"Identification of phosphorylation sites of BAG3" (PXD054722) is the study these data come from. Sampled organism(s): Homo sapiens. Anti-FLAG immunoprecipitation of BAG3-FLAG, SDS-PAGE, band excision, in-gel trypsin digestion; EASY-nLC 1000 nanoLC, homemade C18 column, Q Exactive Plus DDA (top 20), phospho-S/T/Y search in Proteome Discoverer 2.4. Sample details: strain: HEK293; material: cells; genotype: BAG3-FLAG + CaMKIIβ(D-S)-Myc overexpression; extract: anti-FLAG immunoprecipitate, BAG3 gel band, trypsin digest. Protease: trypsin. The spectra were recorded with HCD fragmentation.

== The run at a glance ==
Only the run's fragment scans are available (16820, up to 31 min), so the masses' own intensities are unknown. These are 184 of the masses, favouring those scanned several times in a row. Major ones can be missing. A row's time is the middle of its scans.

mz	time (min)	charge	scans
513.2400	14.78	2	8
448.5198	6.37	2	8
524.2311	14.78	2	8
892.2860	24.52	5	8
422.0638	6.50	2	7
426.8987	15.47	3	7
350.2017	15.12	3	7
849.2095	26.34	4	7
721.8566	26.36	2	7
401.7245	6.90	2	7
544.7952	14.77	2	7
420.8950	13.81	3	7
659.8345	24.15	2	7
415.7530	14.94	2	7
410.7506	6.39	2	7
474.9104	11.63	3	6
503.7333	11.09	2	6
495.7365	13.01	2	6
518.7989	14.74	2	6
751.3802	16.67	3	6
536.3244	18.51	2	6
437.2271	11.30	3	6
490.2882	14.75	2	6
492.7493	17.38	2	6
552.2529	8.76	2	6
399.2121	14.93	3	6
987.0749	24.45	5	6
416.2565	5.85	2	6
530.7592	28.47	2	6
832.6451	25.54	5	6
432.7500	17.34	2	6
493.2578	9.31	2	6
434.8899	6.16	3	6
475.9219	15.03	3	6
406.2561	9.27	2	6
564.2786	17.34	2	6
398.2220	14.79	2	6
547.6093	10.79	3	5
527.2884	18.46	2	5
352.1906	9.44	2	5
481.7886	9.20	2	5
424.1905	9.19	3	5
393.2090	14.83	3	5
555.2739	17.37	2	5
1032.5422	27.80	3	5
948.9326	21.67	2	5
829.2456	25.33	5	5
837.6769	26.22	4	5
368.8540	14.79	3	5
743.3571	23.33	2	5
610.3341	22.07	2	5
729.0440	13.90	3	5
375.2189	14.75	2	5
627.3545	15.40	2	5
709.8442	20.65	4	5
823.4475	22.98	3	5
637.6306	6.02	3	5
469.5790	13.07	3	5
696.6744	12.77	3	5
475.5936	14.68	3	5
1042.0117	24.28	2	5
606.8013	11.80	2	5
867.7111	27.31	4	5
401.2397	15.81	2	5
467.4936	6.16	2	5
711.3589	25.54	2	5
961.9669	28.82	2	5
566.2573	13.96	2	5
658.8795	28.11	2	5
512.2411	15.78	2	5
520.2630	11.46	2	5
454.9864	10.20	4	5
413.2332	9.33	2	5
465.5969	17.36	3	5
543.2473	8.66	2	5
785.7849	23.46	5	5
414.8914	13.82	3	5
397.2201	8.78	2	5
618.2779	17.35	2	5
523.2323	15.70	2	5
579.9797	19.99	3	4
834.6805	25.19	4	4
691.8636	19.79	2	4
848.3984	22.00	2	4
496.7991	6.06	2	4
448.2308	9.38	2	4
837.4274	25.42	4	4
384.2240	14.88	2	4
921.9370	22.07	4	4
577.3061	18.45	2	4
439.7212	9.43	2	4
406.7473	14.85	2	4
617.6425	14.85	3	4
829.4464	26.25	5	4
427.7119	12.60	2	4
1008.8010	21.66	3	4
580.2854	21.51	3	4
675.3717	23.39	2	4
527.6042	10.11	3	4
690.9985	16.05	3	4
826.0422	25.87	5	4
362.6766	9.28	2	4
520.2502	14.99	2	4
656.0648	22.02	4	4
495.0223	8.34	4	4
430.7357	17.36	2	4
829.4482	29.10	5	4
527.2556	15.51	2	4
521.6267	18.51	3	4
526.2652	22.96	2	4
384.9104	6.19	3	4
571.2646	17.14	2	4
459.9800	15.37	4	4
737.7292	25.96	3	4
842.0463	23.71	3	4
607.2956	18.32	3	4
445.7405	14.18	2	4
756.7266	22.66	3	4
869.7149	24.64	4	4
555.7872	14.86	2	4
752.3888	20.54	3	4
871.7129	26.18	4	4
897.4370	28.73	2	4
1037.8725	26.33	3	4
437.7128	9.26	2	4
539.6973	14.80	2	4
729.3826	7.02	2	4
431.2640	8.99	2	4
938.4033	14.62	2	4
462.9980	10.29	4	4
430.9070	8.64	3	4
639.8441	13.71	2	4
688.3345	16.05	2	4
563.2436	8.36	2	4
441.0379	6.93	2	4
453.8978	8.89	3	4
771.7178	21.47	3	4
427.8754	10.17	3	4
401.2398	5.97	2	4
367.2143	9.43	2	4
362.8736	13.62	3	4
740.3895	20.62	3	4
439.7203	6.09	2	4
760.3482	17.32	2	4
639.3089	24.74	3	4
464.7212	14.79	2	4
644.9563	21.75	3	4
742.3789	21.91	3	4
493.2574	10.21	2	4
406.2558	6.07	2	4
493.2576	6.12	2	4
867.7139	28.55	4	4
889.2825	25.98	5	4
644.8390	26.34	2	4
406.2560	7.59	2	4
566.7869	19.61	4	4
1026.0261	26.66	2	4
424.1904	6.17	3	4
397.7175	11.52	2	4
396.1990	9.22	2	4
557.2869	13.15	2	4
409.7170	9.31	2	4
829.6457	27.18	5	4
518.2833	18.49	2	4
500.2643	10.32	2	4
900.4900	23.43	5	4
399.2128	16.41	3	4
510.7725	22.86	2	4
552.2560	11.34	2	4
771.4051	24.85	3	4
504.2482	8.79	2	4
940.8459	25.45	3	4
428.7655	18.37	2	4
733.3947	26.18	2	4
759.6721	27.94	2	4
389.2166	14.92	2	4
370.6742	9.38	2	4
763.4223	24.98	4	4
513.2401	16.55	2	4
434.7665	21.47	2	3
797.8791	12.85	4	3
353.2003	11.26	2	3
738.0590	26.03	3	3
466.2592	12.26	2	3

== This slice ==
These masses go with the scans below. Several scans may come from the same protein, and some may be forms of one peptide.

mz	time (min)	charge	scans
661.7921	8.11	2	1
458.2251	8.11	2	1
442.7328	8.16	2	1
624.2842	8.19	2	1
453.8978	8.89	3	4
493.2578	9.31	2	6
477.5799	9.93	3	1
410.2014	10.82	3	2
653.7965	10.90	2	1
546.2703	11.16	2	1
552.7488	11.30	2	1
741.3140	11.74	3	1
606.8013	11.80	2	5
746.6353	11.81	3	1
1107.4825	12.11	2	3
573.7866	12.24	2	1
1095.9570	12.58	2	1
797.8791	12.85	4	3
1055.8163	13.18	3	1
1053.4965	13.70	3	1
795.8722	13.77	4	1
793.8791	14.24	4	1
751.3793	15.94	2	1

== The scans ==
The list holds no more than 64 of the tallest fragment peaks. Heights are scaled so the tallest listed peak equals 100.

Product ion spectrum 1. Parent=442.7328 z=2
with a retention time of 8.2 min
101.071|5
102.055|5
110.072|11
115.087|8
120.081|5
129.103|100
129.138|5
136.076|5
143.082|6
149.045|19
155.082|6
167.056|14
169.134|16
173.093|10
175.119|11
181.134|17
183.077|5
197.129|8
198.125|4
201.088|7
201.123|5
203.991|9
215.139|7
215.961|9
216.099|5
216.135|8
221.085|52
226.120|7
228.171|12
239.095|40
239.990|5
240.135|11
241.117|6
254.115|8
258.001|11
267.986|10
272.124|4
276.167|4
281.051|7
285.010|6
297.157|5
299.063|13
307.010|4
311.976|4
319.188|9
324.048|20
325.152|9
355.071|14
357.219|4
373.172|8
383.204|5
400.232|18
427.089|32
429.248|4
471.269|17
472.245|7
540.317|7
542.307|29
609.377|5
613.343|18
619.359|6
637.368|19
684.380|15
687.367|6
Marked peaks:
* 175.119 = y1 +R
* 400.232 = y3 +PQ
* 471.269 = y4 +A
* 542.307 = y5 +A
* 613.343 = y6 +A
* 684.380 = y7 +A
* 201.088 = b2 +EA
* 272.124 = b3 +A
* 383.204 = y3-NH3
* 183.077 = b2-H2O
* 254.115 = b3-H2O
* 325.152 = b4-H2O
* 102.055 = a1
* 173.093 = a2
* 240.135 = internal AAP
* 297.157 = internal APQ
* 101.071 = immonium Q
First choice: EAAAAAPQR (confidence 99%)
Source protein: BAG family molecular chaperone regulator 3 (BAG3, O95817)

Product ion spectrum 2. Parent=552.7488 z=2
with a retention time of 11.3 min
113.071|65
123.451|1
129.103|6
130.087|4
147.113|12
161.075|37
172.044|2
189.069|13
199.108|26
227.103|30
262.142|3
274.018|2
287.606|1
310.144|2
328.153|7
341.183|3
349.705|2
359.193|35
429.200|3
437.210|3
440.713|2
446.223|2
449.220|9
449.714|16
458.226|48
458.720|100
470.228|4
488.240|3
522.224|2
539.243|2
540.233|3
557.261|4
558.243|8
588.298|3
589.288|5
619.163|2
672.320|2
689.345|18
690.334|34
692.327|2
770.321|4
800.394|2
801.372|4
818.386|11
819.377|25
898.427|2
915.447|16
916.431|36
Marked peaks:
* 147.113 = y1 +K
* 262.142 = y2 +D
* 359.193 = y3 +P
* 488.240 = y4 +Q[Deamidated]
* 589.288 = y5 +T
* 690.334 = y6 +T
* 819.377 = y7 +E
* 916.431 = y8 +P
* 458.720 = y8²⁺
* 189.069 = b2 +GM
* 129.103 = y1-H2O
* 130.087 = y1-NH3
* 341.183 = y3-H2O
* 470.228 = y4-H2O
* 672.320 = y6-H2O
* 801.372 = y7-H2O
* 898.427 = y8-H2O
* 449.714 = y8-H2O²⁺
* 161.075 = a2
* 199.108 = internal PE-CO
* 227.103 = internal PE
* 310.144 = internal PET-H2O
* 328.153 = internal PET
* 429.200 = internal PETT
* 558.243 = internal PETTQ[Deamidated]
First choice: GMPETTQ[Deamidated]PDK (confidence 99%)
Source protein: BAG family molecular chaperone regulator 3 (BAG3, O95817)

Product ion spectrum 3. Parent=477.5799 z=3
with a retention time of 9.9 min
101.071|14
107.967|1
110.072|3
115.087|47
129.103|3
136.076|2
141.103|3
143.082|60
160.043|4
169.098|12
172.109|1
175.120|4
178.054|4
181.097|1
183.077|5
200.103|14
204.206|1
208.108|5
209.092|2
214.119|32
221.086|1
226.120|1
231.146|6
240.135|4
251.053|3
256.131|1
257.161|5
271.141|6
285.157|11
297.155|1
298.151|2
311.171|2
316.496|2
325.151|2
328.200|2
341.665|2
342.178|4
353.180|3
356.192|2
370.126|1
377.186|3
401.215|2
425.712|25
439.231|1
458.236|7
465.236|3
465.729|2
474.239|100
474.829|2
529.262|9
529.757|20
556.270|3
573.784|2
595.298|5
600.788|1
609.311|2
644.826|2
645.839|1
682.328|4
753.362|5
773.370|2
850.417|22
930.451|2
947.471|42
Marked peaks:
* 175.120 = y1 +R
* 401.215 = y3 +PE
* 458.236 = y4 +G
* 595.298 = y5 +H
* 298.151 = y5²⁺
* 682.328 = y6 +S
* 341.665 = y6²⁺
* 753.362 = y7 +A
* 377.186 = y7²⁺
* 850.417 = y8 +P
* 425.712 = y8²⁺
* 947.471 = y9 +P
* 474.239 = y9²⁺
* 573.784 = y11²⁺ +AQ
* 609.311 = y12²⁺ +A
* 644.826 = y13²⁺ +A
* 143.082 = b2 +AA
* 214.119 = b3 +A
* 285.157 = b4 +A
* 356.192 = b5 +A
* 930.451 = y9-NH3
* 465.236 = y9-H2O²⁺
* 465.729 = y9-NH3²⁺
* 529.262 = y10-H2O²⁺
* 529.757 = y10-NH3²⁺
* 600.788 = y12-NH3²⁺
* 115.087 = a2
* 257.161 = a4
* 328.200 = a5
* 141.103 = internal PA-CO
* 169.098 = internal PA
* 172.109 = internal AQ-CO
* 200.103 = internal AQ
* 226.120 = internal QP
* 256.131 = internal PAS
* 271.141 = internal AAQ
* 297.155 = internal AQP
* 342.178 = internal AAAQ
* 353.180 = internal PPAS
* 101.071 = immonium Q
* 110.072 = immonium H
First choice: AAAAAQPPASHGPER (confidence 90%)
Source protein: BAG family molecular chaperone regulator 3 (BAG3, O95817)

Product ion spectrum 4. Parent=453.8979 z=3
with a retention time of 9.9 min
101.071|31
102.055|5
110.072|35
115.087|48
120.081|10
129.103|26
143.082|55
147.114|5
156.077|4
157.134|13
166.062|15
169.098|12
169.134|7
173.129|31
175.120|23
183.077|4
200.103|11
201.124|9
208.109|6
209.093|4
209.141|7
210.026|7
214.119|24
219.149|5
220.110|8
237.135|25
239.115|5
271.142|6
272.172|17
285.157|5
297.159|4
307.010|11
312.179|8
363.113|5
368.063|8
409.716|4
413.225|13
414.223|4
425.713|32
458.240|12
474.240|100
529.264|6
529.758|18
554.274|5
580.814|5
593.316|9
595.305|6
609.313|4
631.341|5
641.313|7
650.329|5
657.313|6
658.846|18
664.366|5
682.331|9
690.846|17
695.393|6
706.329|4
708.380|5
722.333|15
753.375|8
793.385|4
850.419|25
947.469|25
Relative to scan 3, the neutral mass is about 71.05 Da lighter. The peaks in common include that scan's y1, y4, y6, y8, y8²⁺, y9, y9²⁺ and y12²⁺.
Marked peaks:
* 175.120 = y1 +R
* 458.240 = y4 +GPE
* 682.331 = y6 +SH
* 850.419 = y8 +PA
* 425.713 = y8²⁺
* 947.469 = y9 +P
* 474.240 = y9²⁺
* 609.313 = y12²⁺ +AAQ
* 143.082 = b2 +AA
* 214.119 = b3 +A
* 285.157 = b4 +A
* 529.264 = y10-H2O²⁺
* 529.758 = y10-NH3²⁺
* 115.087 = a2
* 169.098 = internal PA
* 200.103 = internal AQ
* 271.142 = internal AAQ
* 297.159 = internal AQP
* 101.071 = immonium Q
* 102.055 = immonium E
* 110.072 = immonium H
First choice: AAAAQPPASHGPER (confidence 99%)
Source protein: BAG family molecular chaperone regulator 3 (BAG3, O95817)

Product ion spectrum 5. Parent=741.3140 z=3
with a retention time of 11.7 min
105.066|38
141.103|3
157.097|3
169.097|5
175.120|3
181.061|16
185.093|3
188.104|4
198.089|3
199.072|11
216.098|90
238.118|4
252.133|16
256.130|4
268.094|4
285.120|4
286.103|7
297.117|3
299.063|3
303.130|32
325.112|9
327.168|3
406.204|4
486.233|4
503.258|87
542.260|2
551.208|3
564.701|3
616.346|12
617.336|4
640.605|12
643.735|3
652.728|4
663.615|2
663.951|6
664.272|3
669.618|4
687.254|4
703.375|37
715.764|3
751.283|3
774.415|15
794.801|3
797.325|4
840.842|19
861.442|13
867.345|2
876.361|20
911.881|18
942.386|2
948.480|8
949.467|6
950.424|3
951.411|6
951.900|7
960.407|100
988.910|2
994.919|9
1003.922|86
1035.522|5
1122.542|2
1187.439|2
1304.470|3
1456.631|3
Marked peaks:
* 175.120 = y1 +R
* 406.204 = y4 +SSG
* 503.258 = y5 +P
* 252.133 = y5²⁺
* 616.346 = y6 +L
* 703.375 = y7 +S
* 774.415 = y8 +A
* 861.442 = y9 +S
* 948.480 = y10 +S
* 1122.542 = y12 +SS
* 1456.631 = y15 +C[Carbamidomethyl]SS
* 797.325 = y16²⁺ +D[Cation:Na]
* 840.842 = y17²⁺ +S
* 876.361 = y18²⁺ +A
* 911.881 = y19²⁺ +A
* 960.407 = y20²⁺ +P
* 640.605 = y20³⁺
* 1003.922 = y21²⁺ +S
* 669.618 = y21³⁺
* 216.098 = b2 +SQ
* 303.130 = b3 +S
* 542.260 = b6 +PAA
* 1187.439 = b12
* 486.233 = y5-NH3
* 951.411 = y20-H2O²⁺
* 951.900 = y20-NH3²⁺
* 994.919 = y21-H2O²⁺
* 198.089 = b2-H2O
* 199.072 = b2-NH3
* 285.120 = b3-H2O
* 286.103 = b3-NH3
* 188.104 = a2
* 141.103 = internal PA-CO
* 157.097 = internal SP-CO
* 169.097 = internal PA
* 185.093 = internal SP
* 238.118 = internal SPA-H2O
* 256.130 = internal SPA
* 327.168 = internal SPAA
First choice: SQSPAASDC[Carbamidomethyl]SSSSSSASLPSSGR with a sodium ion in place of a proton (+21.982 Da) (unlocalised) (confidence 90%)
Source protein: BAG family molecular chaperone regulator 3 (BAG3, O95817)

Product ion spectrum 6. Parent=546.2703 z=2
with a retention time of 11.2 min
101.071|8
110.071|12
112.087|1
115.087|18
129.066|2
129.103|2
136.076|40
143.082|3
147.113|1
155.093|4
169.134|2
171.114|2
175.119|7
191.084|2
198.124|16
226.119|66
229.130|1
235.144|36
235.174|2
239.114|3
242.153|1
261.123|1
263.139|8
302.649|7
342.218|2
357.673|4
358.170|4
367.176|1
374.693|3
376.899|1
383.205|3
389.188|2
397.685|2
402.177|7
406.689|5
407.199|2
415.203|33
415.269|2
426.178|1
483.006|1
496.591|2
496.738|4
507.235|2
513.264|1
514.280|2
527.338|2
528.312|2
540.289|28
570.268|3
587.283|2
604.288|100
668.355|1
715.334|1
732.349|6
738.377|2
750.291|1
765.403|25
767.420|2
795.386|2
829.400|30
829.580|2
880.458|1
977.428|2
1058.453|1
Marked peaks:
* 175.119 = y1 +R
* 507.235 = y4 +GM[Oxidation]Q
* 604.288 = y5 +P
* 302.649 = y5²⁺
* 732.349 = y6 +Q
* 829.400 = y7 +P
* 415.203 = y7²⁺
* 496.738 = y8²⁺ +Y
* 263.139 = b2 +VY
* 540.289 = y5-CH4SO
* 765.403 = y7-CH4SO
* 383.205 = y7-CH4SO²⁺
* 406.689 = y7-NH3²⁺
* 235.144 = a2
* 198.124 = internal PQ-CO
* 226.119 = internal PQ
* 261.123 = internal YP
* 101.071 = immonium Q
* 112.087 = immonium R-NH3
* 136.076 = immonium Y
First choice: VYPQPGM[Oxidation]QR (confidence 99%)
Source protein: BAG family molecular chaperone regulator 3 (BAG3, O95817)

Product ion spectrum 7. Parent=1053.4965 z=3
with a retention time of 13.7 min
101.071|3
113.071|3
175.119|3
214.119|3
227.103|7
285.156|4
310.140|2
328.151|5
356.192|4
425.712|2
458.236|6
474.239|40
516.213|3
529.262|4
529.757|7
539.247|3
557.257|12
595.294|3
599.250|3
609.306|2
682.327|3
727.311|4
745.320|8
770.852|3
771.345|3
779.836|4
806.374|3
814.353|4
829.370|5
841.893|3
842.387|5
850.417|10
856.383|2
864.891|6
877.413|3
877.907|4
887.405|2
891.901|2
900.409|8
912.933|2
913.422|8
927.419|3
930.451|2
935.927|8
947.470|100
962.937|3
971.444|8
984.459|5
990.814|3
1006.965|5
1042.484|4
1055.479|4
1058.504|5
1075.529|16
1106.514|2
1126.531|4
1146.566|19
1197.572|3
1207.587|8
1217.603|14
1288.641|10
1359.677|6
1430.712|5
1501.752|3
Relative to scan 3, this peptide measures about 1727.75 Da heavier. Recurring here: that scan's y4, y5, y6, y8, y8²⁺, y9, y9²⁺ and y12²⁺.
Marked peaks:
* 175.119 = y1 +R
* 458.236 = y4 +GPE
* 595.294 = y5 +H
* 682.327 = y6 +S
* 850.417 = y8 +PA
* 425.712 = y8²⁺
* 947.470 = y9 +P
* 474.239 = y9²⁺
* 1075.529 = y10 +Q
* 1146.566 = y11 +A
* 1217.603 = y12 +A
* 609.306 = y12²⁺
* 1288.641 = y13 +A
* 1359.677 = y14 +A
* 1430.712 = y15 +A
* 1501.752 = y16 +A
* 1207.587 = y24²⁺
* 990.814 = y29³⁺
* 516.213 = b5
* 745.320 = b7 +TQ
* 779.836 = b14²⁺
* 829.370 = b15²⁺ +V
* 864.891 = b16²⁺ +A
* 900.409 = b17²⁺ +A
* 935.927 = b18²⁺ +A
* 971.444 = b19²⁺ +A
* 1006.965 = b20²⁺ +A
* 1042.484 = b21²⁺ +A
* 1106.514 = b22²⁺ +Q
* 930.451 = y9-NH3
* 1058.504 = y10-NH3
* 529.262 = y10-H2O²⁺
* 529.757 = y10-NH3²⁺
* 599.250 = b6-H2O
* 727.311 = b7-H2O
* 856.383 = b16-NH3²⁺
* 891.901 = b17-NH3²⁺
* 927.419 = b18-NH3²⁺
* 962.937 = b19-NH3²⁺
* 214.119 = internal AAA
* 227.103 = internal PE
* 285.156 = internal GQV
* 310.140 = internal PET-H2O
* 328.151 = internal PET
* 356.192 = internal GQVA
* 557.257 = internal PETTQ
* 101.071 = immonium Q
First choice: GMPETTQPDKQC[Carbamidomethyl]GQVAAAAAAQPPASHGPER (confidence 99%)
Source protein: BAG family molecular chaperone regulator 3 (BAG3, O95817)

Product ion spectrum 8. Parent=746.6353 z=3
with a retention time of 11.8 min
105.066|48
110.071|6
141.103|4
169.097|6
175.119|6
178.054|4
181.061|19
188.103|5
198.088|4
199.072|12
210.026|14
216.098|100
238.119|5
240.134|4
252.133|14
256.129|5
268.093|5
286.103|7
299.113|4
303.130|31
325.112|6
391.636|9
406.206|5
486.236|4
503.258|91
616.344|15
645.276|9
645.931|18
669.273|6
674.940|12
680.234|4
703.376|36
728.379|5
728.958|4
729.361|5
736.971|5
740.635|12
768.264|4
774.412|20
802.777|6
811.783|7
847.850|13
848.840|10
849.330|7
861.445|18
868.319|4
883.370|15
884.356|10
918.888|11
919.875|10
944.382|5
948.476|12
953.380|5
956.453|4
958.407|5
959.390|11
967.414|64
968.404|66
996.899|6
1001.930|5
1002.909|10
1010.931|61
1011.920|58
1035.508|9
Compared with scan 5, this peptide measures about 15.96 Da heavier. Recurring here: scan 5's y4, y5, y5²⁺, y6, y7, y8, y9 and y10. Moved by the same mass, divided by the ion's charge: that scan's y20³⁺ to 645.931, y21³⁺ to 674.940.
Marked peaks:
* 175.119 = y1 +R
* 406.206 = y4 +SSG
* 503.258 = y5 +P
* 252.133 = y5²⁺
* 616.344 = y6 +L
* 703.376 = y7 +S
* 774.412 = y8 +A
* 861.445 = y9 +S
* 948.476 = y10 +S
* 1035.508 = y11 +S
* 645.931 = y20³⁺
* 674.940 = y21³⁺ +S
* 216.098 = b2 +SQ
* 303.130 = b3 +S
* 486.236 = y5-NH3
* 959.390 = y20-H2O²⁺
* 1002.909 = y21-H2O²⁺
* 198.088 = b2-H2O
* 199.072 = b2-NH3
* 286.103 = b3-NH3
* 188.103 = a2
* 740.635 = p-H2O³⁺
* 141.103 = internal PA-CO
* 169.097 = internal PA
* 238.119 = internal SPA-H2O
* 240.134 = internal PAA
* 256.129 = internal SPA
First choice: SQSPAASDC[Carbamidomethyl]SSSSSSASLPSSGR + a calcium ion in place of two protons (+37.947 Da) (site open) (confidence 90%)
Source protein: BAG family molecular chaperone regulator 3 (BAG3, O95817)

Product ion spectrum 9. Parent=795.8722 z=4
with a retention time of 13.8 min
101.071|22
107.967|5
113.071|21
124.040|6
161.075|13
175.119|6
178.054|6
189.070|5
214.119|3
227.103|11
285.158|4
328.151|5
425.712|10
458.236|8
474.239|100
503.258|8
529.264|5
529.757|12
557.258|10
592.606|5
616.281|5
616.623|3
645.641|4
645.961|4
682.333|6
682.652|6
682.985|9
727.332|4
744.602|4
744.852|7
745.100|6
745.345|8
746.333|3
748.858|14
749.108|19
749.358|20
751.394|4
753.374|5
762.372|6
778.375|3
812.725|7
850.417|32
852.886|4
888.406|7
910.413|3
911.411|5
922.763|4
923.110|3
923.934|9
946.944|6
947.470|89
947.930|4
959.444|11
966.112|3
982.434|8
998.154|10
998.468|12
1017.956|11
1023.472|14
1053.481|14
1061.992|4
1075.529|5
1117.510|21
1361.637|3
Marked peaks:
* 175.119 = y1 +R
* 458.236 = y4 +GPE
* 682.333 = y6 +SH
* 753.374 = y7 +A
* 850.417 = y8 +P
* 425.712 = y8²⁺
* 947.470 = y9 +P
* 474.239 = y9²⁺
* 1075.529 = y10 +Q
* 812.725 = y24³⁺
* 922.763 = y27³⁺ +TTQ
* 748.858 = y29⁴⁺ +PE
* 189.070 = b2 +GM
* 911.411 = b17²⁺
* 982.434 = b19²⁺ +AA
* 1017.956 = b20²⁺ +A
* 1053.481 = b21²⁺ +A
* 1117.510 = b22²⁺ +Q
* 529.264 = y10-H2O²⁺
* 529.757 = y10-NH3²⁺
* 161.075 = a2
* 214.119 = internal AAA
* 227.103 = internal PE
* 285.158 = internal GQV
* 328.151 = internal PET
* 557.258 = internal PETTQ
* 101.071 = immonium Q
* 749.108 = y29⁴⁺ M+1
* 749.358 = y29⁴⁺ M+2
First choice: GMPETTQPDKQC[Carbamidomethyl]GQVAAAAAAQPPASHGPER with a sodium ion in place of a proton (+21.982 Da) (unlocalised) (confidence 40%)
Source protein: BAG family molecular chaperone regulator 3 (BAG3, O95817), if the peptide is right

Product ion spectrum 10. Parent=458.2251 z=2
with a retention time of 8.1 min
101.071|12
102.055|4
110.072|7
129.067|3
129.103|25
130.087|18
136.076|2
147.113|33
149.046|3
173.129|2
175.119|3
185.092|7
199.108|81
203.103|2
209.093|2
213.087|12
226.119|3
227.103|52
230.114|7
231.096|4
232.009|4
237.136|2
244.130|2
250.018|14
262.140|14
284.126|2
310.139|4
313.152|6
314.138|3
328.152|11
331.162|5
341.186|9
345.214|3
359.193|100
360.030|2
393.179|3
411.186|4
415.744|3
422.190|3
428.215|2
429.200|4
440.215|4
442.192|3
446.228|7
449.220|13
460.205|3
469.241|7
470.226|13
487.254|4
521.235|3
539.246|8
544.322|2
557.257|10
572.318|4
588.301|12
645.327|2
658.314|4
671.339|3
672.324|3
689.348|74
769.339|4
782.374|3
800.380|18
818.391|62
Compared with scan 2, the neutral mass is about 189.05 Da lighter. Recurring here: scan 2's y1, y2 and y3.
Marked peaks:
* 147.113 = y1 +K
* 262.140 = y2 +D
* 359.193 = y3 +P
* 487.254 = y4 +Q
* 244.130 = y4²⁺
* 588.301 = y5 +T
* 689.348 = y6 +T
* 818.391 = y7 +E
* 227.103 = b2 +PE
* 328.152 = b3 +T
* 429.200 = b4 +T
* 557.257 = b5 +Q
* 769.339 = b7 +PD
* 129.103 = y1-H2O
* 130.087 = y1-NH3
* 341.186 = y3-H2O
* 469.241 = y4-H2O
* 470.226 = y4-NH3
* 671.339 = y6-H2O
* 672.324 = y6-NH3
* 800.380 = y7-H2O
* 209.093 = b2-H2O
* 310.139 = b3-H2O
* 411.186 = b4-H2O
* 539.246 = b5-H2O
* 199.108 = a2
* 449.220 = p-H2O²⁺
* 185.092 = internal PD-CO
* 203.103 = internal TT
* 213.087 = internal PD
* 226.119 = internal QP
* 230.114 = internal TQ
* 231.096 = internal ET
* 313.152 = internal TTQ-H2O
* 331.162 = internal TTQ
* 428.215 = internal TTQP
* 442.192 = internal TQPD
* 460.205 = internal ETTQ
* 101.071 = immonium Q
* 102.055 = immonium E
First choice: PETTQPDK (confidence 99%)
Source protein: BAG family molecular chaperone regulator 3 (BAG3, O95817)

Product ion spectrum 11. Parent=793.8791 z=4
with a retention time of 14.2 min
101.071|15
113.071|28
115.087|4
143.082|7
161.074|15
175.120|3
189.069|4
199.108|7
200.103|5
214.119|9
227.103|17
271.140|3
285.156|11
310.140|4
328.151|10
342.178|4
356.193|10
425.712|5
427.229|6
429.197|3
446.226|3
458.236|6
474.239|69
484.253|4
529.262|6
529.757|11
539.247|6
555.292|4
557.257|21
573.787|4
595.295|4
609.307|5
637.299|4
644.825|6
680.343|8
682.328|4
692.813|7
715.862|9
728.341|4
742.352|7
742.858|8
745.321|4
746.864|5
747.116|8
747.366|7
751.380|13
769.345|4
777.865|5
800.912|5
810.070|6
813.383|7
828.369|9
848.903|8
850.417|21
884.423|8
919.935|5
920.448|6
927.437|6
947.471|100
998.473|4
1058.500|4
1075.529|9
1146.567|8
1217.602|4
Relative to scan 7, this peptide measures about 14.02 Da heavier. Shared peaks include scan 7's y8, y8²⁺, y9, y9²⁺, y10, y11, y12 and y12²⁺.
Marked peaks:
* 175.120 = y1 +R
* 458.236 = y4 +GPE
* 595.295 = y5 +H
* 682.328 = y6 +S
* 850.417 = y8 +PA
* 425.712 = y8²⁺
* 947.471 = y9 +P
* 474.239 = y9²⁺
* 1075.529 = y10 +Q
* 1146.567 = y11 +A
* 573.787 = y11²⁺
* 1217.602 = y12 +A
* 609.307 = y12²⁺
* 644.825 = y13²⁺ +A
* 680.343 = y14²⁺ +A
* 715.862 = y15²⁺ +A
* 751.380 = y16²⁺ +A
* 800.912 = y17²⁺ +V
* 810.070 = y24³⁺
* 746.864 = y29⁴⁺
* 189.069 = b2 +GM
* 745.321 = b7
* 1058.500 = y10-NH3
* 529.262 = y10-H2O²⁺
* 529.757 = y10-NH3²⁺
* 161.074 = a2
* 115.087 = internal AA-CO
* 143.082 = internal AA
* 199.108 = internal PE-CO
* 200.103 = internal AQ
* 214.119 = internal AAA
* 227.103 = internal PE
* 271.140 = internal AAQ
* 285.156 = internal GQV
* 310.140 = internal PET-H2O
* 328.151 = internal PET
* 342.178 = internal AAAQ
* 356.193 = internal GQVA
* 429.197 = internal PETT
* 557.257 = internal PETTQ
* 101.071 = immonium Q
* 747.116 = y29⁴⁺ M+1
* 747.366 = y29⁴⁺ M+2
First choice: GMPETTQPDKQC[Propionamide]GQVAAAAAAQPPASHGPER (confidence 65%)
Source protein: BAG family molecular chaperone regulator 3 (BAG3, O95817), if the peptide is right

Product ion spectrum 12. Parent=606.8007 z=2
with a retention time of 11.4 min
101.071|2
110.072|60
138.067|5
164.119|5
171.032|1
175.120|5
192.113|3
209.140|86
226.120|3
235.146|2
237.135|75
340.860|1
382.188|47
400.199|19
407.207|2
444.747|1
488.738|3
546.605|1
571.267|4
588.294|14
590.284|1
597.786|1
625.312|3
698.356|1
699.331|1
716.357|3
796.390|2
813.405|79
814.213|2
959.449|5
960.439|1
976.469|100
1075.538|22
Marked peaks:
* 175.120 = y1 +R
* 588.294 = y5
* 716.357 = y6 +Q
* 813.405 = y7 +P
* 407.207 = y7²⁺
* 976.469 = y8 +Y
* 488.738 = y8²⁺
* 1075.538 = y9 +V
* 237.135 = b2 +HV
* 400.199 = b3 +Y
* 625.312 = b5 +PQ
* 571.267 = y5-NH3
* 699.331 = y6-NH3
* 959.449 = y8-NH3
* 382.188 = b3-H2O
* 209.140 = a2
* 226.120 = internal PQ
* 101.071 = immonium Q
* 110.072 = immonium H
First choice: HVYPQPGMQR (confidence 99%)
Source protein: BAG family molecular chaperone regulator 3 (BAG3, O95817)

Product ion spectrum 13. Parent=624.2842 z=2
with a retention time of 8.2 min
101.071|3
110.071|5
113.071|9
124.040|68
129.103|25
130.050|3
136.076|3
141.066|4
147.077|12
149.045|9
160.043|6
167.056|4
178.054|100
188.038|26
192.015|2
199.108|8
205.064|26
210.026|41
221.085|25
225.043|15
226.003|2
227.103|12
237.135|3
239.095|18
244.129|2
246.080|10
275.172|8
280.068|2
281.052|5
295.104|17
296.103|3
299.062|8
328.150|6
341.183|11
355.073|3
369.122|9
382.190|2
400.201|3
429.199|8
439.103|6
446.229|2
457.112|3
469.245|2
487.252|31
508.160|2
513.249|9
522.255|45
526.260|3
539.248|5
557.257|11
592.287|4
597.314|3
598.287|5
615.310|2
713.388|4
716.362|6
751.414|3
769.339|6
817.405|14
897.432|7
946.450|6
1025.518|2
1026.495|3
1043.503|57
Marked peaks:
* 147.077 = y1 +Q
* 275.172 = y2 +K
* 487.252 = y4 +PD
* 615.310 = y5 +Q
* 716.362 = y6 +T
* 817.405 = y7 +T
* 946.450 = y8 +E
* 1043.503 = y9 +P
* 522.255 = y9²⁺
* 205.064 = b2 +GM[Oxidation]
* 130.050 = y1-NH3
* 469.245 = y4-H2O
* 598.287 = y5-NH3
* 400.201 = y7-H2O²⁺
* 513.249 = y9-H2O²⁺
* 141.066 = b2-CH4SO
* 592.287 = p-CH4SO²⁺
* 328.150 = internal PET
* 341.183 = internal PDK
* 429.199 = internal PETT
* 557.257 = internal PETTQ
* 101.071 = immonium Q
First choice: GM[Oxidation]PETTQPDKQ (confidence 99%)
Source protein: BAG family molecular chaperone regulator 3 (BAG3, O95817)

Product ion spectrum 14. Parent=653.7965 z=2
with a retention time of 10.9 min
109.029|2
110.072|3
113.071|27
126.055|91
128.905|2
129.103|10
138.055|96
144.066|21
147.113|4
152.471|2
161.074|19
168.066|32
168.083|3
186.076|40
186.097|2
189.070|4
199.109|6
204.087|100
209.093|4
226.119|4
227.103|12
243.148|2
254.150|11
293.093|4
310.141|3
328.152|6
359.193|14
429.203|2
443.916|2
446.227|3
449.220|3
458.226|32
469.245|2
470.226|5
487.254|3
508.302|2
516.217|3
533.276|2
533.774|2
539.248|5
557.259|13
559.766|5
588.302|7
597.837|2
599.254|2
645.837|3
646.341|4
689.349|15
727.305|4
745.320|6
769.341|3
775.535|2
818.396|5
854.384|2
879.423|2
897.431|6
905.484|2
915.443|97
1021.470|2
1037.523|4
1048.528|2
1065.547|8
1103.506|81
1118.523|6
Marked peaks:
* 147.113 = y1 +K
* 359.193 = y3 +PD
* 487.254 = y4 +Q
* 588.302 = y5 +T
* 689.349 = y6 +T
* 818.396 = y7 +E
* 915.443 = y8 +P
* 458.226 = y8²⁺
* 189.070 = b2 +GM
* 516.217 = b5 +PET
* 745.320 = b7 +TQ
* 129.103 = y1-H2O
* 469.245 = y4-H2O
* 470.226 = y4-NH3
* 897.431 = y8-H2O
* 449.220 = y8-H2O²⁺
* 599.254 = b6-H2O
* 727.305 = b7-H2O
* 161.074 = a2
* 138.055 = ox HexNAc fragment
* 144.066 = ox HexNAc fragment
* 168.066 = ox HexNAc-2H2O
* 186.076 = ox HexNAc-H2O
* 204.087 = ox HexNAc
* 1103.506 = Y0
* 199.109 = internal PE-CO
* 209.093 = internal PE-H2O
* 226.119 = internal QP
* 227.103 = internal PE
* 310.141 = internal PET-H2O
* 328.152 = internal PET
* 429.203 = internal PETT
* 557.259 = internal PETTQ
First choice: GMPETTQPDK plus O-linked sugar of composition HexNAc1 (+203.079 Da), site not determined (confidence 90%)
Source protein: BAG family molecular chaperone regulator 3 (BAG3, O95817)

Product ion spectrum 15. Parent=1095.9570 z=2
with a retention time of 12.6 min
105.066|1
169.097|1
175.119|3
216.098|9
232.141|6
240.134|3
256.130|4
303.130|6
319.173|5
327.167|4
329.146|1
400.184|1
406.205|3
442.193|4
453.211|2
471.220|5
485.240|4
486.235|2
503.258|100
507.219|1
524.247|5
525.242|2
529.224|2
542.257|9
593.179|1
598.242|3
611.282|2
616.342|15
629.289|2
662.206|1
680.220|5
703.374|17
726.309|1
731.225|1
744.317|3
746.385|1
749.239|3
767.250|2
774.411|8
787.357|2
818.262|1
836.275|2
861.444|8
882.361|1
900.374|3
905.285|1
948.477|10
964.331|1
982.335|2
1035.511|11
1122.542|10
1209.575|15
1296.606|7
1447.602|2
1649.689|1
Against scan 5, the neutral mass is about 31.02 Da lighter. Shared peaks include that scan's y4, y5, y6, y7, y8, y9, y10 and y12.
Marked peaks:
* 175.119 = y1 +R
* 232.141 = y2 +G
* 319.173 = y3 +S
* 406.205 = y4 +S
* 503.258 = y5 +P
* 616.342 = y6 +L
* 703.374 = y7 +S
* 774.411 = y8 +A
* 861.444 = y9 +S
* 948.477 = y10 +S
* 1035.511 = y11 +S
* 1122.542 = y12 +S
* 1209.575 = y13 +S
* 1296.606 = y14 +S
* 1447.602 = y15 +C[Trioxidation]
* 216.098 = b2 +SQ
* 303.130 = b3 +S
* 400.184 = b4 +P
* 471.220 = b5 +A
* 542.257 = b6 +A
* 629.289 = b7 +S
* 744.317 = b8 +D
* 982.335 = b10 +C[Trioxidation]S
* 486.235 = y5-NH3
* 453.211 = b5-H2O
* 524.247 = b6-H2O
* 611.282 = b7-H2O
* 726.309 = b8-H2O
* 964.331 = b10-H2O
* 169.097 = internal PA
* 240.134 = internal PAA
* 256.130 = internal SPA
* 327.167 = internal SPAA
* 329.146 = internal PSSG
* 442.193 = internal PAASD
First choice: SQSPAASDC[Trioxidation]SSSSSSASLPSSGR (confidence 90%)
Source protein: BAG family molecular chaperone regulator 3 (BAG3, O95817)

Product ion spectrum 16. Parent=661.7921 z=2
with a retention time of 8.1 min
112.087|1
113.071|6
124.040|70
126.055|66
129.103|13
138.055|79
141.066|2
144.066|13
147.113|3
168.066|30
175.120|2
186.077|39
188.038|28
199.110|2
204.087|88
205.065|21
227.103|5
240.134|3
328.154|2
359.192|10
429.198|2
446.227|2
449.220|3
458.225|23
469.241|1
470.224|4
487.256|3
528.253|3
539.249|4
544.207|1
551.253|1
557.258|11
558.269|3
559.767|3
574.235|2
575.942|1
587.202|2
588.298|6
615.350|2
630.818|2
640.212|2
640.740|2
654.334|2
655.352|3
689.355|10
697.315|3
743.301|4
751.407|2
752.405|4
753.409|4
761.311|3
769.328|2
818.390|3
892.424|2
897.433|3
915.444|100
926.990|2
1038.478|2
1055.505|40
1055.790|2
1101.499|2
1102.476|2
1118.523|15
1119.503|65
Marked peaks:
* 147.113 = y1 +K
* 359.192 = y3 +PD
* 487.256 = y4 +Q
* 588.298 = y5 +T
* 689.355 = y6 +T
* 818.390 = y7 +E
* 915.444 = y8 +P
* 458.225 = y8²⁺
* 205.065 = b2 +GM[Oxidation]
* 761.311 = b7
* 129.103 = y1-H2O
* 469.241 = y4-H2O
* 470.224 = y4-NH3
* 897.433 = y8-H2O
* 449.220 = y8-H2O²⁺
* 141.066 = b2-CH4SO
* 697.315 = b7-CH4SO
* 743.301 = b7-H2O
* 138.055 = ox HexNAc fragment
* 144.066 = ox HexNAc fragment
* 168.066 = ox HexNAc-2H2O
* 186.077 = ox HexNAc-H2O
* 204.087 = ox HexNAc
* 1119.503 = Y0
* 199.110 = internal PE-CO
* 227.103 = internal PE
* 328.154 = internal PET
* 429.198 = internal PETT
* 557.258 = internal PETTQ
First choice: GM[Oxidation]PETTQPDK + O-linked sugar of composition HexNAc1 (+203.079 Da) (site open) (confidence 90%)
Source protein: BAG family molecular chaperone regulator 3 (BAG3, O95817)

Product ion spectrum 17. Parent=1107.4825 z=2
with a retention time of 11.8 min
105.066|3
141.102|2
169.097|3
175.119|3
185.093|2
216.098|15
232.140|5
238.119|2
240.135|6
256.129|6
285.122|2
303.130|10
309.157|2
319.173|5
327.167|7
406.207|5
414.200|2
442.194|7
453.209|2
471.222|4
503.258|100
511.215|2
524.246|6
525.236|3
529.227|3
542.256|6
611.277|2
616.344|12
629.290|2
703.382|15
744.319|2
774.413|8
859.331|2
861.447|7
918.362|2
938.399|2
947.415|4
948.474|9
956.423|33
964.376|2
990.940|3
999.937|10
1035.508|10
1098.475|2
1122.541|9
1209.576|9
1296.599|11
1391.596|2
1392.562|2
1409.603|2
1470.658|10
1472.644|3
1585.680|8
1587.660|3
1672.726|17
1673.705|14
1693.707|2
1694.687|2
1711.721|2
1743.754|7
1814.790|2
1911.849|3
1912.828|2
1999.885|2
Against scan 5, the neutral mass is about 7.97 Da lighter. The peaks in common include scan 5's y4, y5, y6, y7, y8, y9, y10 and y12. Shifted by that mass, divided by the ion's charge: scan 5's y20²⁺ to 956.423, y21²⁺ to 999.937.
Marked peaks:
* 175.119 = y1 +R
* 232.140 = y2 +G
* 319.173 = y3 +S
* 406.207 = y4 +S
* 503.258 = y5 +P
* 616.344 = y6 +L
* 703.382 = y7 +S
* 774.413 = y8 +A
* 861.447 = y9 +S
* 948.474 = y10 +S
* 1035.508 = y11 +S
* 1122.541 = y12 +S
* 1209.576 = y13 +S
* 1296.599 = y14 +S
* 1470.658 = y15 +C[Propionamide]
* 1585.680 = y16 +D
* 1672.726 = y17 +S
* 1743.754 = y18 +A
* 1814.790 = y19 +A
* 1911.849 = y20 +P
* 956.423 = y20²⁺
* 999.937 = y21²⁺ +S
* 216.098 = b2 +SQ
* 303.130 = b3 +S
* 471.222 = b5 +PA
* 542.256 = b6 +A
* 629.290 = b7 +S
* 744.319 = b8 +D
* 918.362 = b9 +C[Propionamide]
* 1711.721 = b18
* 947.415 = y20-H2O²⁺
* 990.940 = y21-H2O²⁺
* 285.122 = b3-H2O
* 453.209 = b5-H2O
* 524.246 = b6-H2O
* 525.236 = b6-NH3
* 611.277 = b7-H2O
* 1693.707 = b18-H2O
* 1694.687 = b18-NH3
* 1098.475 = p-H2O²⁺
* 141.102 = internal PA-CO
* 169.097 = internal PA
* 185.093 = internal SP
* 238.119 = internal SPA-H2O
* 240.135 = internal PAA
* 256.129 = internal SPA
* 327.167 = internal SPAA
* 442.194 = internal PAASD
First choice: SQSPAASDC[Propionamide]SSSSSSASLPSSGR (confidence 90%)
Source protein: BAG family molecular chaperone regulator 3 (BAG3, O95817)

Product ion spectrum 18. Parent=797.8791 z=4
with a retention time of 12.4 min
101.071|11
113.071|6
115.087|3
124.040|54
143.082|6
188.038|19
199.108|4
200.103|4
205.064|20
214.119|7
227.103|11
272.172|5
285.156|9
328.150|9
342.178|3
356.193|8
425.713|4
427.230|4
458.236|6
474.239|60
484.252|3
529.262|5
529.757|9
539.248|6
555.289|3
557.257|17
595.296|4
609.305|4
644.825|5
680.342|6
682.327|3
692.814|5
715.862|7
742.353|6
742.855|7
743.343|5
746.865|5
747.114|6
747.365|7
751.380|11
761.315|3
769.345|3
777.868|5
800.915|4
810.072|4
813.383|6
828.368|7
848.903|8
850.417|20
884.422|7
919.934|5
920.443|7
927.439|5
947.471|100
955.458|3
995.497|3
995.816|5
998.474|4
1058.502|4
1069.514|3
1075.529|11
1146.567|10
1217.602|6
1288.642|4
Against scan 7, the neutral mass is about 30.02 Da heavier. Shared peaks include that scan's y8²⁺, y9, y9²⁺, y10, y11, y12, y12²⁺ and y13.
Marked peaks:
* 458.236 = y4
* 595.296 = y5 +H
* 682.327 = y6 +S
* 850.417 = y8 +PA
* 425.713 = y8²⁺
* 947.471 = y9 +P
* 474.239 = y9²⁺
* 1075.529 = y10 +Q
* 1146.567 = y11 +A
* 1217.602 = y12 +A
* 609.305 = y12²⁺
* 1288.642 = y13 +A
* 644.825 = y13²⁺
* 680.342 = y14²⁺ +A
* 715.862 = y15²⁺ +A
* 751.380 = y16²⁺ +A
* 800.915 = y17²⁺ +V
* 810.072 = y24³⁺
* 746.865 = y29⁴⁺
* 205.064 = b2 +GM[Oxidation]
* 761.315 = b7
* 1058.502 = y10-NH3
* 529.262 = y10-H2O²⁺
* 529.757 = y10-NH3²⁺
* 115.087 = internal AA-CO
* 143.082 = internal AA
* 199.108 = internal PE-CO
* 200.103 = internal AQ
* 214.119 = internal AAA
* 227.103 = internal PE
* 285.156 = internal GQV
* 328.150 = internal PET
* 342.178 = internal AAAQ
* 356.193 = internal GQVA
* 557.257 = internal PETTQ
* 101.071 = immonium Q
* 747.114 = y29⁴⁺ M+1
* 747.365 = y29⁴⁺ M+2
First choice: GM[Oxidation]PETTQPDKQC[Propionamide]GQVAAAAAAQPPASHGPER (confidence 65%)
Source protein: BAG family molecular chaperone regulator 3 (BAG3, O95817), if the peptide is right

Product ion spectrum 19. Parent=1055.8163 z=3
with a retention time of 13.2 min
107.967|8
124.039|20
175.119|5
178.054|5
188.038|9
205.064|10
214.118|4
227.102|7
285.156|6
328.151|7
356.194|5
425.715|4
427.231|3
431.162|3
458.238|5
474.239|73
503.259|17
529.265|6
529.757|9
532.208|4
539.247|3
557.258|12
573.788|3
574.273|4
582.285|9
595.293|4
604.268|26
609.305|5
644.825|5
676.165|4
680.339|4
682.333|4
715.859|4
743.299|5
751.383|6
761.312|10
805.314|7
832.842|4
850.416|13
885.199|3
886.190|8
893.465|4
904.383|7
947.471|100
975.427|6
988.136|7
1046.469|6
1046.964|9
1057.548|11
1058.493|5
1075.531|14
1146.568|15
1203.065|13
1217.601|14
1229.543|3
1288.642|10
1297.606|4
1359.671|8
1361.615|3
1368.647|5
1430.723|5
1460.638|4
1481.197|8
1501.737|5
Against scan 7, the neutral mass is about 6.96 Da heavier. The peaks in common include that scan's y10, y11, y12, y12²⁺, y13, y14, y15 and y16. Moved by the same mass, divided by the ion's charge: that scan's b15²⁺ to 832.842.
Marked peaks:
* 175.119 = y1 +R
* 458.238 = y4 +GPE
* 595.293 = y5 +H
* 682.333 = y6 +S
* 850.416 = y8 +PA
* 425.715 = y8²⁺
* 947.471 = y9 +P
* 474.239 = y9²⁺
* 1075.531 = y10 +Q
* 1146.568 = y11 +A
* 573.788 = y11²⁺
* 1217.601 = y12 +A
* 609.305 = y12²⁺
* 1288.642 = y13 +A
* 644.825 = y13²⁺
* 1359.671 = y14 +A
* 680.339 = y14²⁺
* 1430.723 = y15 +A
* 715.859 = y15²⁺
* 1501.737 = y16 +A
* 751.383 = y16²⁺
* 893.465 = y19²⁺ +GQV
* 1203.065 = y24²⁺
* 1481.197 = y29²⁺
* 205.064 = b2 +GM[Oxidation]
* 431.162 = b4 +PE
* 532.208 = b5 +T
* 761.312 = b7 +TQ
* 1229.543 = b11
* 832.842 = b15²⁺
* 1058.493 = y10-NH3
* 529.265 = y10-H2O²⁺
* 529.757 = y10-NH3²⁺
* 743.299 = b7-H2O
* 214.118 = internal AAA
* 227.102 = internal PE
* 285.156 = internal GQV
* 328.151 = internal PET
* 356.194 = internal GQVA
* 557.258 = internal PETTQ
First choice: GM[Oxidation]PETTQPDKQC[Trioxidation]GQVAAAAAAQPPASHGPER (confidence 85%)
Source protein: BAG family molecular chaperone regulator 3 (BAG3, O95817)

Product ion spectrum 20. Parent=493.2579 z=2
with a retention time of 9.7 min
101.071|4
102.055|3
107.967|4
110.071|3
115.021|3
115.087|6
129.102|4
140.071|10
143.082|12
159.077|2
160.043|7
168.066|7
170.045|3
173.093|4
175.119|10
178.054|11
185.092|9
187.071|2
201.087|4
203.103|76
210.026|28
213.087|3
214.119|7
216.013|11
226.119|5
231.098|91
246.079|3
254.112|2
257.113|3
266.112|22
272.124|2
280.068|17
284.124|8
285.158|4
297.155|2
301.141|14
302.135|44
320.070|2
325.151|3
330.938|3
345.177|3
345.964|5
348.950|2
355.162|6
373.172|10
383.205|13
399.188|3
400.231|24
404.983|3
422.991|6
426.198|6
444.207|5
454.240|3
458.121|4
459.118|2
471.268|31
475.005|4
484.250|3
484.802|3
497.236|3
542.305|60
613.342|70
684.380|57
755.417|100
Against scan 1, this peptide measures about 101.05 Da heavier. The peaks in common include that scan's y1, y3, y4, y5, y6 and y7. Shifted by that mass: that scan's b2 to 302.135 (b3 here), b3 to 373.172 (b4 here).
Marked peaks:
* 175.119 = y1 +R
* 400.231 = y3 +PQ
* 471.268 = y4 +A
* 542.305 = y5 +A
* 613.342 = y6 +A
* 684.380 = y7 +A
* 755.417 = y8 +A
* 231.098 = b2 +TE
* 302.135 = b3 +A
* 373.172 = b4 +A
* 444.207 = b5 +A
* 383.205 = y3-NH3
* 454.240 = y4-NH3
* 213.087 = b2-H2O
* 284.124 = b3-H2O
* 355.162 = b4-H2O
* 426.198 = b5-H2O
* 497.236 = b6-H2O
* 203.103 = a2
* 345.177 = a4
* 484.250 = p-H2O²⁺
* 115.087 = internal AA-CO
* 143.082 = internal AA
* 173.093 = internal EA-CO
* 201.087 = internal EA
* 214.119 = internal AAA
* 226.119 = internal PQ
* 254.112 = internal EAA-H2O
* 272.124 = internal EAA
* 285.158 = internal AAAA
* 297.155 = internal APQ
* 101.071 = immonium Q
* 102.055 = immonium E
First choice: TEAAAAAPQR (confidence 99%)
Source protein: BAG family molecular chaperone regulator 3 (BAG3, O95817)

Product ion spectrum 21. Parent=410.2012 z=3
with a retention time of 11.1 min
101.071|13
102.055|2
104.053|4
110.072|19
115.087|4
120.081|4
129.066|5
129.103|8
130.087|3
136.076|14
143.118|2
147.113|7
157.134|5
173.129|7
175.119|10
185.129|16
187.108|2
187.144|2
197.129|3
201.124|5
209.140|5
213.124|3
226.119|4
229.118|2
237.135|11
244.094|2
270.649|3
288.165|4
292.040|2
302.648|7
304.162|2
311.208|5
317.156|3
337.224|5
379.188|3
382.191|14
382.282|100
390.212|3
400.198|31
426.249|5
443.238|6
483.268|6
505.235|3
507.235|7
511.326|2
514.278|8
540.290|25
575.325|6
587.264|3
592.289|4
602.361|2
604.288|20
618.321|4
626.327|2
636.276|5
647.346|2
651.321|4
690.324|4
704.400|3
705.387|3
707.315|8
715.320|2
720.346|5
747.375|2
Compared with scan 12, the neutral mass is about 15.99 Da heavier. Shared peaks include scan 12's b2, b3 and y1. Moved by the same mass: that scan's y5 to 604.288.
Marked peaks:
* 175.119 = y1 +R
* 507.235 = y4 +GM[Oxidation]Q
* 604.288 = y5 +P
* 302.648 = y5²⁺
* 237.135 = b2 +HV
* 400.198 = b3 +Y
* 443.238 = y4-CH4SO
* 540.290 = y5-CH4SO
* 587.264 = y5-NH3
* 270.649 = y5-CH4SO²⁺
* 715.320 = y6-NH3
* 382.191 = b3-H2O
* 209.140 = a2
* 101.071 = immonium Q
* 104.053 = immonium M
* 110.072 = immonium H
* 136.076 = immonium Y
First choice: HVYPQPGM[Oxidation]QR (confidence 99%)
Source protein: BAG family molecular chaperone regulator 3 (BAG3, O95817)

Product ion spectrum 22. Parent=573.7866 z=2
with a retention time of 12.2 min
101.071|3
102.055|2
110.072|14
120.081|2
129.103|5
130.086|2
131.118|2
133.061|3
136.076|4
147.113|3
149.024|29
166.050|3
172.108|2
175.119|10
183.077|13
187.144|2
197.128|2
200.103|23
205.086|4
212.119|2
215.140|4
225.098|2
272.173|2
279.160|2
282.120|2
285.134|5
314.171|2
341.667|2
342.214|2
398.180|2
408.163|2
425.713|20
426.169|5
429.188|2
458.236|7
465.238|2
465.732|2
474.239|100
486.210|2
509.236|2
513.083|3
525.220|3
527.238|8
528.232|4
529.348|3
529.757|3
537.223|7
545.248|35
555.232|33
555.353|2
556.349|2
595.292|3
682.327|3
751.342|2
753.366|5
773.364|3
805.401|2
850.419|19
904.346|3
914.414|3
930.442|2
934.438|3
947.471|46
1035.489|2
Compared with scan 4, the neutral mass is about 213.11 Da lighter. The peaks in common include scan 4's y1, y4, y6, y8, y8²⁺, y9 and y9²⁺.
Marked peaks:
* 175.119 = y1 +R
* 458.236 = y4 +GPE
* 595.292 = y5 +H
* 682.327 = y6 +S
* 341.667 = y6²⁺
* 753.366 = y7 +A
* 850.419 = y8 +P
* 425.713 = y8²⁺
* 947.471 = y9 +P
* 474.239 = y9²⁺
* 200.103 = b2 +AQ
* 930.442 = y9-NH3
* 529.757 = y10-NH3²⁺
* 183.077 = b2-NH3
* 172.108 = a2
* 225.098 = internal SH
* 282.120 = internal SHG
* 101.071 = immonium Q
* 102.055 = immonium E
* 110.072 = immonium H
First choice: AQPPASHGPER (confidence 99%)
Source protein: BAG family molecular chaperone regulator 3 (BAG3, O95817)

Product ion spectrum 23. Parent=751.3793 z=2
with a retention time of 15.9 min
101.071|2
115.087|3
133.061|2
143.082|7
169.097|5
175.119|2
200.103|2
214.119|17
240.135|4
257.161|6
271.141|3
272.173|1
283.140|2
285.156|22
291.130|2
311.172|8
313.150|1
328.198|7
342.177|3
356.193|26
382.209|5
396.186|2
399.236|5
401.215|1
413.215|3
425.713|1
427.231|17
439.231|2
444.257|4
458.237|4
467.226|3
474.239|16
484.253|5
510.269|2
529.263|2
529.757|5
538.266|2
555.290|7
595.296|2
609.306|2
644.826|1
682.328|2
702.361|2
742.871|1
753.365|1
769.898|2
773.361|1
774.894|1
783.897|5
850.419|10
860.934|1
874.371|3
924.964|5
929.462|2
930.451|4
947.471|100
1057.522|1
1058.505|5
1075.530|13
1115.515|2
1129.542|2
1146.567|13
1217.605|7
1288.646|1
Relative to scan 3, the neutral mass is about 71.03 Da heavier. Recurring here: that scan's y6, y7, y8, y8²⁺, y9, y9²⁺, y12²⁺ and y13²⁺.
Marked peaks:
* 175.119 = y1 +R
* 401.215 = y3 +PE
* 458.237 = y4 +G
* 595.296 = y5 +H
* 682.328 = y6 +S
* 753.365 = y7 +A
* 850.419 = y8 +P
* 425.713 = y8²⁺
* 947.471 = y9 +P
* 474.239 = y9²⁺
* 1075.530 = y10 +Q
* 538.266 = y10²⁺
* 1146.567 = y11 +A
* 1217.605 = y12 +A
* 609.306 = y12²⁺
* 1288.646 = y13 +A
* 644.826 = y13²⁺
* 143.082 = b2 +AA
* 214.119 = b3 +A
* 285.156 = b4 +A
* 356.193 = b5 +A
* 427.231 = b6 +A
* 555.290 = b7 +Q
* 929.462 = y9-H2O
* 930.451 = y9-NH3
* 1057.522 = y10-H2O
* 1058.505 = y10-NH3
* 529.263 = y10-H2O²⁺
* 529.757 = y10-NH3²⁺
* 1129.542 = y11-NH3
* 115.087 = a2
* 257.161 = a4
* 328.198 = a5
* 399.236 = a6
* 742.871 = p-NH3²⁺
* 169.097 = internal PA
* 200.103 = internal AQ
* 271.141 = internal AAQ
* 342.177 = internal AAAQ
* 101.071 = immonium Q
First choice: AAAAAAQPPASHGPER (confidence 99%)
Source protein: BAG family molecular chaperone regulator 3 (BAG3, O95817)

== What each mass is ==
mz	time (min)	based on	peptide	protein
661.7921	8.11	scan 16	GM[Oxidation]PETTQPDK + O-linked sugar of composition HexNAc1 (+203.079 Da) (site open)	BAG3
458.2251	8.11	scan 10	PETTQPDK	BAG3
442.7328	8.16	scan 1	EAAAAAPQR	BAG3
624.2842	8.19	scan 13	GM[Oxidation]PETTQPDKQ	BAG3
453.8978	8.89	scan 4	AAAAQPPASHGPER	BAG3
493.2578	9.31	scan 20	TEAAAAAPQR	BAG3
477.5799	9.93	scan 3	AAAAAQPPASHGPER	BAG3
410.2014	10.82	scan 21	HVYPQPGM[Oxidation]QR	BAG3
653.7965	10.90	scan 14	GMPETTQPDK, carrying O-linked sugar of composition HexNAc1 (+203.079 Da) at an undetermined site	BAG3
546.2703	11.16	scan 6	VYPQPGM[Oxidation]QR	BAG3
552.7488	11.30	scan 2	GMPETTQ[Deamidated]PDK	BAG3
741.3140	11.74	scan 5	SQSPAASDC[Carbamidomethyl]SSSSSSASLPSSGR plus a sodium ion in place of a proton (+21.982 Da), site not determined	BAG3
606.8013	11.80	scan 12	HVYPQPGMQR	BAG3
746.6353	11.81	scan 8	SQSPAASDC[Carbamidomethyl]SSSSSSASLPSSGR + a calcium ion in place of two protons (+37.947 Da) (site open)	BAG3
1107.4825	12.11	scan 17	SQSPAASDC[Propionamide]SSSSSSASLPSSGR	BAG3
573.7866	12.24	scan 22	AQPPASHGPER	BAG3
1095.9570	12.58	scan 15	SQSPAASDC[Trioxidation]SSSSSSASLPSSGR	BAG3
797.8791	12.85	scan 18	GM[Oxidation]PETTQPDKQC[Propionamide]GQVAAAAAAQPPASHGPER (uncertain)	BAG3, if the peptide is right
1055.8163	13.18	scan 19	GM[Oxidation]PETTQPDKQC[Trioxidation]GQVAAAAAAQPPASHGPER	BAG3
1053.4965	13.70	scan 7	GMPETTQPDKQC[Carbamidomethyl]GQVAAAAAAQPPASHGPER	BAG3
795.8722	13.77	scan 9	GMPETTQPDKQC[Carbamidomethyl]GQVAAAAAAQPPASHGPER + a sodium ion in place of a proton (+21.982 Da) (site open) (only a guess)	BAG3, if the peptide is right
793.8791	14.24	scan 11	GMPETTQPDKQC[Propionamide]GQVAAAAAAQPPASHGPER (uncertain)	BAG3, if the peptide is right
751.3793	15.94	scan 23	AAAAAAQPPASHGPER	BAG3

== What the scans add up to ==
- Scans 1, 2, 3, 4, 5, 6, 7, 8, 10, 12, 13, 14, 15, 16, 17, 19, 20, 21, 22 and 23: 13 peptides of BAG family molecular chaperone regulator 3 (BAG3, O95817). These scans cover residues 112-121, 124-133 and 140-193 of its 575 residues. Scans 9, 11 and 18 may belong here too.